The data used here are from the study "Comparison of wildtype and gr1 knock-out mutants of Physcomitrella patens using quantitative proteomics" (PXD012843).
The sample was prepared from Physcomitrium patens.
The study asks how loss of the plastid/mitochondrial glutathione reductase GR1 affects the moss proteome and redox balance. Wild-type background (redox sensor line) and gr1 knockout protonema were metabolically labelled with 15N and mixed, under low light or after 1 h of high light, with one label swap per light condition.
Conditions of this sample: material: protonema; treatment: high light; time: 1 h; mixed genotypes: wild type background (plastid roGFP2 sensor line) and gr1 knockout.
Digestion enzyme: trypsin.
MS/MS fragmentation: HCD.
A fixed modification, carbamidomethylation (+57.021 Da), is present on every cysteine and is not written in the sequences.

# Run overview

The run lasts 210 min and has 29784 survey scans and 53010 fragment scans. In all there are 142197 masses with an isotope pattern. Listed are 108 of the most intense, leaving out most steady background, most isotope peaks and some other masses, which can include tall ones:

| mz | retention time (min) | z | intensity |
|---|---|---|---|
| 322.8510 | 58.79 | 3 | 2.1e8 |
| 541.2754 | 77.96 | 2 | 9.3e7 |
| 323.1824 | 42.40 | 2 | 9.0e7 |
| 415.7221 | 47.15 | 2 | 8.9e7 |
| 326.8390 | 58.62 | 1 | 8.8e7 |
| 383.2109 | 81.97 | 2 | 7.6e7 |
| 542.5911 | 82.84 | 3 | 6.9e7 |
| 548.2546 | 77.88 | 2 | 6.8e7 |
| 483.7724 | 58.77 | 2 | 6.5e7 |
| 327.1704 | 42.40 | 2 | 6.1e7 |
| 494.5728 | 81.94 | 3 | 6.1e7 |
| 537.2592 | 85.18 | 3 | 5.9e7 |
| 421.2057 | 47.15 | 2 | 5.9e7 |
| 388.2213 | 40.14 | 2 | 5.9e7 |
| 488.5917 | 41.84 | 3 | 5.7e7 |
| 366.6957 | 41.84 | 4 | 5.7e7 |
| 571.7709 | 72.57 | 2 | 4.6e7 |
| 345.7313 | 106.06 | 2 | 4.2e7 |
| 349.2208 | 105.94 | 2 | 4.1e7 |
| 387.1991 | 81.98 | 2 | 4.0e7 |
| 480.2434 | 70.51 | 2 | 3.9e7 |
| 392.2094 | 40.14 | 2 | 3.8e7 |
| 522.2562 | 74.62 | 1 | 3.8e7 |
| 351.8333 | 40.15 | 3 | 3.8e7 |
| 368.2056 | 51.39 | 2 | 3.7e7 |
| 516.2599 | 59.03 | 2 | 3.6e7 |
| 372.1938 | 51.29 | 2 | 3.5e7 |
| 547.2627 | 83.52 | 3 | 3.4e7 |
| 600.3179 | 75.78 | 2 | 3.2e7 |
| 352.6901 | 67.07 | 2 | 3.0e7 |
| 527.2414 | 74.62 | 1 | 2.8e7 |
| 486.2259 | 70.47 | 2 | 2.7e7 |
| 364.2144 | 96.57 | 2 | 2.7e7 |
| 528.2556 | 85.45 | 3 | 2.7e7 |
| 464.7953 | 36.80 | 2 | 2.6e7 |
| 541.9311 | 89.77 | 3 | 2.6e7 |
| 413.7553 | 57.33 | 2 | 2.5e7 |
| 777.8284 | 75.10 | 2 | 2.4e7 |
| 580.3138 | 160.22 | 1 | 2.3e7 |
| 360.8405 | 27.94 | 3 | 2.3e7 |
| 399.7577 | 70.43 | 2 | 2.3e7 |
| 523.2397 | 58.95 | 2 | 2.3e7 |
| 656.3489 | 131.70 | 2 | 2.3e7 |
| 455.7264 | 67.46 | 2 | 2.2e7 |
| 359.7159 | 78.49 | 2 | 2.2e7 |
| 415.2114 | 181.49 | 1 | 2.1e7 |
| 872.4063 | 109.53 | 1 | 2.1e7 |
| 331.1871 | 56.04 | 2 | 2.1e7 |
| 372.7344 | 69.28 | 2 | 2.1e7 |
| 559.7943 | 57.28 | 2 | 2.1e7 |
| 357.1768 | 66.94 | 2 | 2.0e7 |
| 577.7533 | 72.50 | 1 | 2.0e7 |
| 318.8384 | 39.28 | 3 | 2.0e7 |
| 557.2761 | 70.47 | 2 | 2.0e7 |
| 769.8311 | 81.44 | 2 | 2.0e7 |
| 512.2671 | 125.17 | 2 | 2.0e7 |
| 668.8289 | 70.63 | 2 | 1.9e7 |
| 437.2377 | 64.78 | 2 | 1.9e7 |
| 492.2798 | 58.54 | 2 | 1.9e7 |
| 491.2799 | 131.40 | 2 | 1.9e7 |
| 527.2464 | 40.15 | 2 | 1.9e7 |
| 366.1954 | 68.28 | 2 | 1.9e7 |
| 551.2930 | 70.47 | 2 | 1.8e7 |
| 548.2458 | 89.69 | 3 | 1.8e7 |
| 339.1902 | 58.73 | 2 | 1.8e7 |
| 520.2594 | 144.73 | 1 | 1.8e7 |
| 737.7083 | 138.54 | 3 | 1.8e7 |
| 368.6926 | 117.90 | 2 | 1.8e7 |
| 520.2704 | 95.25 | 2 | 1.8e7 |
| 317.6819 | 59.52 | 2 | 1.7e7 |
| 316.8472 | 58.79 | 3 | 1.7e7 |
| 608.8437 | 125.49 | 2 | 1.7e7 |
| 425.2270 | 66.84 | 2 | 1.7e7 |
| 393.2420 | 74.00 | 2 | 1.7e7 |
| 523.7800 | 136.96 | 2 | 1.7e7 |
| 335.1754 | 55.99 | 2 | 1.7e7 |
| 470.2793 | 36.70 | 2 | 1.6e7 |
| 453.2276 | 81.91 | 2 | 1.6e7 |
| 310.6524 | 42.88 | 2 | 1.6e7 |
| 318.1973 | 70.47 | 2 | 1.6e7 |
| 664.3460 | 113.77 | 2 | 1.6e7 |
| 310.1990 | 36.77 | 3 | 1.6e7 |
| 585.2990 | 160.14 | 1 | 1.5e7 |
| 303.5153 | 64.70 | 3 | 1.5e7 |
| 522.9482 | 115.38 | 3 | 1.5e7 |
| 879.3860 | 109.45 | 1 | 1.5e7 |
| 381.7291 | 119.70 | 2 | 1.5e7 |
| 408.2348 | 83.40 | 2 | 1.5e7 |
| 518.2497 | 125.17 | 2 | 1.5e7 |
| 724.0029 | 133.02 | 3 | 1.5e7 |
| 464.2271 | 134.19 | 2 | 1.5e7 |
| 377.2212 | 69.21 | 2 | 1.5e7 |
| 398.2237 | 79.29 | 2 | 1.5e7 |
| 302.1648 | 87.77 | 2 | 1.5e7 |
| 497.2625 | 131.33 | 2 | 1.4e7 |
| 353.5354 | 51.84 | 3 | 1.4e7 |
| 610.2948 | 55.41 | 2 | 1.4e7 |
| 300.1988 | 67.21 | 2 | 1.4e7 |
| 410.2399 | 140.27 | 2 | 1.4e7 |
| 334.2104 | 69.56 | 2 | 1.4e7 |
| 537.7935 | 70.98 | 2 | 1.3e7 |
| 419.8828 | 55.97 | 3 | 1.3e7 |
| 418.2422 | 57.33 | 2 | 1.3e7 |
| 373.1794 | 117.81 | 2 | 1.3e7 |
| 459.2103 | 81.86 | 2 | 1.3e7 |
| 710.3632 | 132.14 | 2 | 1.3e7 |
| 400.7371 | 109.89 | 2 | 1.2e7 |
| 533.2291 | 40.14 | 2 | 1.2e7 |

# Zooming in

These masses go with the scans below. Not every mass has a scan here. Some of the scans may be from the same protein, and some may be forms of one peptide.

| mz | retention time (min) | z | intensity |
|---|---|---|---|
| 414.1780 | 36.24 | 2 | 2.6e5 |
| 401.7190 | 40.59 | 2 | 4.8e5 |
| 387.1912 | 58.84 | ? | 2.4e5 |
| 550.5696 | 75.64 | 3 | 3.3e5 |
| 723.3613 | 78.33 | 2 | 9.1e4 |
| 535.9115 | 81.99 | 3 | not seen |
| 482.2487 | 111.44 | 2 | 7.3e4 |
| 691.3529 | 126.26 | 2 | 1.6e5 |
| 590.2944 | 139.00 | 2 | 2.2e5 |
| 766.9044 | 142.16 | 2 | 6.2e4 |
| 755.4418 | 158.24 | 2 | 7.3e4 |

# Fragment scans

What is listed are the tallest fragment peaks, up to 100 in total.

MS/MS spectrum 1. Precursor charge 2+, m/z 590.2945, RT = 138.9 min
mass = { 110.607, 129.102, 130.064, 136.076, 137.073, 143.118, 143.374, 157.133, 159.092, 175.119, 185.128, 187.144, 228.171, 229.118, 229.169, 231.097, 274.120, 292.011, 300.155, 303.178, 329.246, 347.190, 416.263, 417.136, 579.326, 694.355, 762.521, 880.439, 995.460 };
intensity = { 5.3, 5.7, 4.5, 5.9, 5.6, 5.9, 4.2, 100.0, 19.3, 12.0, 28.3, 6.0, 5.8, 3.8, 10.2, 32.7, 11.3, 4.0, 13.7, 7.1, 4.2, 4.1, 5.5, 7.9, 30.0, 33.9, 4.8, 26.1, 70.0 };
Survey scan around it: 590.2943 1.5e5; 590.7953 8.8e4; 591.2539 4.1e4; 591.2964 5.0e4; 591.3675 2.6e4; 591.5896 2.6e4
Matches:
  AIDWDYLQR (prob. 99%)
Protein: Uncharacterized protein (LOC112273421, A9T1X0)
Ion assignments: Imm-Y = 136.076; a2 = 157.133; Imm-W = 159.092; y1 = 175.119; b2 = 185.128; int ID = 229.118; b3 = 300.155; y2 = 303.178; y3 = 416.263; y4 = 579.326; y5 = 694.355; y6 = 880.439; y7 = 995.460

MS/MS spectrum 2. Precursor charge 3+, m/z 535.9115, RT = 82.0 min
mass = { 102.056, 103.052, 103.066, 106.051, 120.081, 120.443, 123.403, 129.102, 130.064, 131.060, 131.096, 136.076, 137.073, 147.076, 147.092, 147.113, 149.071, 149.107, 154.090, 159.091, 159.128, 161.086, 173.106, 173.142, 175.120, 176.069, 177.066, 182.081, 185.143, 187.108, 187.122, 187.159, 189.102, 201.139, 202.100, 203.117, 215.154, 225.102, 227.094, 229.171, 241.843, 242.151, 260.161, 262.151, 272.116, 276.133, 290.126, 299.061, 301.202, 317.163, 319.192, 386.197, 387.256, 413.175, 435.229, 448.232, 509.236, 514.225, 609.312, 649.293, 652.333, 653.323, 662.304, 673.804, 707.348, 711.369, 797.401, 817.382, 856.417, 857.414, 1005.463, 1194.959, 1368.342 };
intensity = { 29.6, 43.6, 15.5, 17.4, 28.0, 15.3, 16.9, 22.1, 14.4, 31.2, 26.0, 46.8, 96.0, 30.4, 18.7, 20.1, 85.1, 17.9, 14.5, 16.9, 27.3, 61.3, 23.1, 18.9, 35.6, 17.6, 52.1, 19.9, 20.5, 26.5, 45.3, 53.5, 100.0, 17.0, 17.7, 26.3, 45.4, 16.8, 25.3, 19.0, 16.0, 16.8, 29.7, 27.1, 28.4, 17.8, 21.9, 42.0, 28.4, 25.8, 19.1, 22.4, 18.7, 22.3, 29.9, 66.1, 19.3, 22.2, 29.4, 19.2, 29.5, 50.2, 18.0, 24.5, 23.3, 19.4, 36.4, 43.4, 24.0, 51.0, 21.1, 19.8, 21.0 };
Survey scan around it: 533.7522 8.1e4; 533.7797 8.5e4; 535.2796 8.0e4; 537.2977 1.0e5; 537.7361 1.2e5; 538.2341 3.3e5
Matches: unknown

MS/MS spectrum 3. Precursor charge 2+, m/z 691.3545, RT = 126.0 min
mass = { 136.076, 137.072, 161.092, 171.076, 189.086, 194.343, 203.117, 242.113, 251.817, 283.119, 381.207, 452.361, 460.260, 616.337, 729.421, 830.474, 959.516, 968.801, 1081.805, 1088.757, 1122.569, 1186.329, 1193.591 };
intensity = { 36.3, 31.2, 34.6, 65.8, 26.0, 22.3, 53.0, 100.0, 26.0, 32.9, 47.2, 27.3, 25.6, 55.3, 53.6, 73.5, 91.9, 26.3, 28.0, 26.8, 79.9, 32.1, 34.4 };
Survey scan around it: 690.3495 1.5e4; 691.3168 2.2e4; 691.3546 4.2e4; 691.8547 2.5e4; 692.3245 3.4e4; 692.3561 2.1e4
Matches:
  TSAYETLNEVVR (prob. 99%)
Protein: Importin N-terminal domain-containing protein (LOC112284502, A9TD66)
Ion assignments: Imm-Y = 136.076; a2 = 161.092; b2-18 = 171.076; b2 = 189.086; b3-18 = 242.113; y5 = 616.337; y6 = 729.421; y7 = 830.474; y8 = 959.516; y9 = 1122.569; y10 = 1193.591

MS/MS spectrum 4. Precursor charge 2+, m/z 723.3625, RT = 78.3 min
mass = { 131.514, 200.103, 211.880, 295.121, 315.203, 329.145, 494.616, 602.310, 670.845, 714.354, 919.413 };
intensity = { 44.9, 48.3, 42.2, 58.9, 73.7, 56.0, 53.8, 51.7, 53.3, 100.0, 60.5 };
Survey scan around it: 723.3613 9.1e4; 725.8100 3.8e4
Matches:
  QAELDSTVTDAPAK (prob. 70%)
Protein: Damage-control phosphatase ARMT1-like metal-binding domain-containing protein (LOC112293528, A9REN6), if the peptide is right
Ion assignments: b2 = 200.103; y3 = 315.203; b3 = 329.145; y6 = 602.310; prec-18(2+) = 714.354

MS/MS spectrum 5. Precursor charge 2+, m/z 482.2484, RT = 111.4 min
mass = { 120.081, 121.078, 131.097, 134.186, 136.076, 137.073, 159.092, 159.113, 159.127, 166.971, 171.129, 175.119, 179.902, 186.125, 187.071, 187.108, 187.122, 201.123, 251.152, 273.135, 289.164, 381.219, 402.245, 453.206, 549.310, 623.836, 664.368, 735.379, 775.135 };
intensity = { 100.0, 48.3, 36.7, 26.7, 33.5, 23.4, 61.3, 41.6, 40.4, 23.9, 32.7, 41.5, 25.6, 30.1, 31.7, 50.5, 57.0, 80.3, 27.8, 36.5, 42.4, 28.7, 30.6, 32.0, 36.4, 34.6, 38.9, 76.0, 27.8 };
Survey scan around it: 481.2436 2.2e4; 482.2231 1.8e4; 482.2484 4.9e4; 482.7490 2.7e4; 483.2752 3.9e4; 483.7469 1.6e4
Matches:
  EVADFLGGR (prob. 90%)
Protein: Damage-control phosphatase ARMT1-like metal-binding domain-containing protein (LOC112293528, A9REN6)
Ion assignments: Imm-F = 120.081; y1 = 175.119; a2 = 201.123; y3 = 289.164; y4 = 402.245; y5 = 549.310; y7 = 735.379

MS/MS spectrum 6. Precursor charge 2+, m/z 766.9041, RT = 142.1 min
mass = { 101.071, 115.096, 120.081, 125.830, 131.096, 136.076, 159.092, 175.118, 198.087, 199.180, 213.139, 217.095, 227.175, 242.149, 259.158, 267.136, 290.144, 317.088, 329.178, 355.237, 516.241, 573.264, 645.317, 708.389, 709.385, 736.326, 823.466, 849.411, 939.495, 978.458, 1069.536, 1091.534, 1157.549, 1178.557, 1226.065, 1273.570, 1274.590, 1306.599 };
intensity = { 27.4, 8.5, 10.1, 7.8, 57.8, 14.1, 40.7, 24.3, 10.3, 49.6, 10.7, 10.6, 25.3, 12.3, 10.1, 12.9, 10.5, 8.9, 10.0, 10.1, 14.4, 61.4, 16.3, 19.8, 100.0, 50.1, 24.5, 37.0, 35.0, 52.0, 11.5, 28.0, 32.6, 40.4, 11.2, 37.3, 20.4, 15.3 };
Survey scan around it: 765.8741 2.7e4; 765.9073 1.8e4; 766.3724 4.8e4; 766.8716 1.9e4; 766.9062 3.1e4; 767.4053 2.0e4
Matches:
  LLQSLELYGPEDR (prob. 99%)
Protein: W2 domain-containing protein (LOC112296061, A9U4Y1)
Ion assignments: Imm-Q = 101.071; Imm-Y = 136.076; y1 = 175.118; a2 = 199.180; b2 = 227.175; int LQ = 242.149; y2 = 290.144; b3 = 355.237; y4 = 516.241; y5 = 573.264; y6 = 736.326; y7 = 849.411; y8 = 978.458; y9 = 1091.534; y10 = 1178.557

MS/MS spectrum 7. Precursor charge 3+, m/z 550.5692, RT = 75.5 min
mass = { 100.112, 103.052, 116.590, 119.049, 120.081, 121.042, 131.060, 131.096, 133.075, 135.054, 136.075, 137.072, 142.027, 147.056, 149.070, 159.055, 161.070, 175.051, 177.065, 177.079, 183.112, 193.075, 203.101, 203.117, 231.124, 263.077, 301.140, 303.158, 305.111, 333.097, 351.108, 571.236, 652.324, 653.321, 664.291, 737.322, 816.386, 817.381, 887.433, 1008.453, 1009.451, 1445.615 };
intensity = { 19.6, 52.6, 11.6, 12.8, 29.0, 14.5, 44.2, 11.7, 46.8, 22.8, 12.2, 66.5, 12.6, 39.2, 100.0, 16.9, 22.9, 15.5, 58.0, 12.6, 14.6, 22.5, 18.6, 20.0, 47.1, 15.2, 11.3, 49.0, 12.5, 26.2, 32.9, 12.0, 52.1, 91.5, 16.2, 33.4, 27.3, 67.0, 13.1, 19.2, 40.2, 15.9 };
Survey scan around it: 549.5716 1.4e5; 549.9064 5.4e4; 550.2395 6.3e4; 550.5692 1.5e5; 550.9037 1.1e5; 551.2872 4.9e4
Matches: none found

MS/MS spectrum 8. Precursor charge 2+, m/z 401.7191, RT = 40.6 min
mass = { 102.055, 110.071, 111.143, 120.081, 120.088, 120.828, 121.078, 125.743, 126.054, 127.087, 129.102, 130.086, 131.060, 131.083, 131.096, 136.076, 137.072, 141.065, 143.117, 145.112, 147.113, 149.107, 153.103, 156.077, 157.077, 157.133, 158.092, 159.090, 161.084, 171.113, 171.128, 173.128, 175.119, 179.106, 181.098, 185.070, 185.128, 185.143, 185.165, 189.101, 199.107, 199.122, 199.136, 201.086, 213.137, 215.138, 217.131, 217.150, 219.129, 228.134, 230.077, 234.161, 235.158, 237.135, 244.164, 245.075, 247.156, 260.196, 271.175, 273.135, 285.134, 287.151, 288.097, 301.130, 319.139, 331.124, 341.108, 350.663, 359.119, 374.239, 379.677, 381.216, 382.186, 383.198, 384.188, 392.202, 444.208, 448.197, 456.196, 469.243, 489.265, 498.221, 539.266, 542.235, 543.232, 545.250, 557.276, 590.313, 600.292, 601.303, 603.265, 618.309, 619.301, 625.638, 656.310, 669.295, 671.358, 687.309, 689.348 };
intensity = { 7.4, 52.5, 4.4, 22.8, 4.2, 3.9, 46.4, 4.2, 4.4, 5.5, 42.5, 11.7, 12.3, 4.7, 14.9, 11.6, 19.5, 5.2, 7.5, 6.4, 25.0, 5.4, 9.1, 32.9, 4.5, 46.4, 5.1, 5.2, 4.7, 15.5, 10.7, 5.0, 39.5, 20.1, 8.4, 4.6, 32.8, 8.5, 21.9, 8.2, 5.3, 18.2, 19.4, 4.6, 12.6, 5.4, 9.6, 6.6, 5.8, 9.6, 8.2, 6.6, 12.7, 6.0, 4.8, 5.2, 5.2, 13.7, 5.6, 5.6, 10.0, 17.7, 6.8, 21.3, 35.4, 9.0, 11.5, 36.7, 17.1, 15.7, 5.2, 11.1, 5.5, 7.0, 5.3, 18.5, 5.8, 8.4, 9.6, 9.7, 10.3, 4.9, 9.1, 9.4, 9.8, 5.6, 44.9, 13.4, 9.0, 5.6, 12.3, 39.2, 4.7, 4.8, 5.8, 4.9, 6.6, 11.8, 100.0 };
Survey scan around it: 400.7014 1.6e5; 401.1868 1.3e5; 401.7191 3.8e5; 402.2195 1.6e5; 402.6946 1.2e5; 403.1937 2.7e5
Matches:
  IAEDNLK (prob. 99%)
Protein: Importin N-terminal domain-containing protein (LOC112284502, A9TD66)
Ion assignments: Imm-E = 102.055; y1-18 = 129.102; y1-17 = 130.086; y1 = 147.113; a2 = 157.133; b2 = 185.128; y2 = 260.196; int EDN-18 = 341.108; int EDN = 359.119; y3 = 374.239; y4 = 489.265; y5-18 = 600.292; y5 = 618.309; y6 = 689.348

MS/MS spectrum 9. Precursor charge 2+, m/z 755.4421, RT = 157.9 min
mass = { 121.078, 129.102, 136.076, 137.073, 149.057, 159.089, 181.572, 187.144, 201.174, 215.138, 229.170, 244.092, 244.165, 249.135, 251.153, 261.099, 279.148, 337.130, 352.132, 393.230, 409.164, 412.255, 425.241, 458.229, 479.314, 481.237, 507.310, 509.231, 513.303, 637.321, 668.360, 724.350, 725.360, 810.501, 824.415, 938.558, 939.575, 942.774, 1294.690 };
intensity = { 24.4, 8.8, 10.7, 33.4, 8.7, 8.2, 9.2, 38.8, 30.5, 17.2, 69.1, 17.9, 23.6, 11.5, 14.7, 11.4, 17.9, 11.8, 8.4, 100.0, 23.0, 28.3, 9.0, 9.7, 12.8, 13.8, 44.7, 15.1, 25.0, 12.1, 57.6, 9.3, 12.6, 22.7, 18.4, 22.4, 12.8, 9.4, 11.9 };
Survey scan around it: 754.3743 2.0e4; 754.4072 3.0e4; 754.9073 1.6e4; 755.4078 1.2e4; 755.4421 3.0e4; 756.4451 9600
Matches:
  TLNELQALLTPAPK with an M+1 precursor (prob. 99%)
Protein: Peroxisomal biogenesis factor 11 (LOC112296041, A9U2A1)
Ion assignments: y1-18 = 129.102; a2 = 187.144; b2 = 215.138; y2 = 244.165; y4 = 412.255; b4 = 458.229; y5 = 513.303; y8 = 810.501; y9 = 938.558

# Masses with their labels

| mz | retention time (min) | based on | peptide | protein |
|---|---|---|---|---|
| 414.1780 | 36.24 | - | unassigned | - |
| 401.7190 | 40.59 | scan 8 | IAEDNLK | Importin N-terminal domain-containing protein (A9TD66) |
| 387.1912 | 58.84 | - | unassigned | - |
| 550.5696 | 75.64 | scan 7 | unassigned | - |
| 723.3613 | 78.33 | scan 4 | QAELDSTVTDAPAK (uncertain) | Damage-control phosphatase ARMT1-like metal-binding domain-containing protein (A9REN6), if the peptide is right |
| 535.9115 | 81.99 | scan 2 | unassigned | - |
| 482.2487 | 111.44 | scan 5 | EVADFLGGR | Damage-control phosphatase ARMT1-like metal-binding domain-containing protein (A9REN6) |
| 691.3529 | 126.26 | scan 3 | TSAYETLNEVVR | Importin N-terminal domain-containing protein (A9TD66) |
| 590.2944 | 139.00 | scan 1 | AIDWDYLQR | Uncharacterized protein (A9T1X0) |
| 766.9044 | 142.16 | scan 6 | LLQSLELYGPEDR | W2 domain-containing protein (A9U4Y1) |
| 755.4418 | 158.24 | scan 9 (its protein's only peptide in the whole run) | TLNELQALLTPAPK with an M+1 precursor | Peroxisomal biogenesis factor 11 (A9U2A1) (rests on one peptide) |

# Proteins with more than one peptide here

- Scans 3 and 8: 2 peptides of Importin N-terminal domain-containing protein (LOC112284502, A9TD66). These scans cover residues 22-28 and 528-539 of its 874 residues.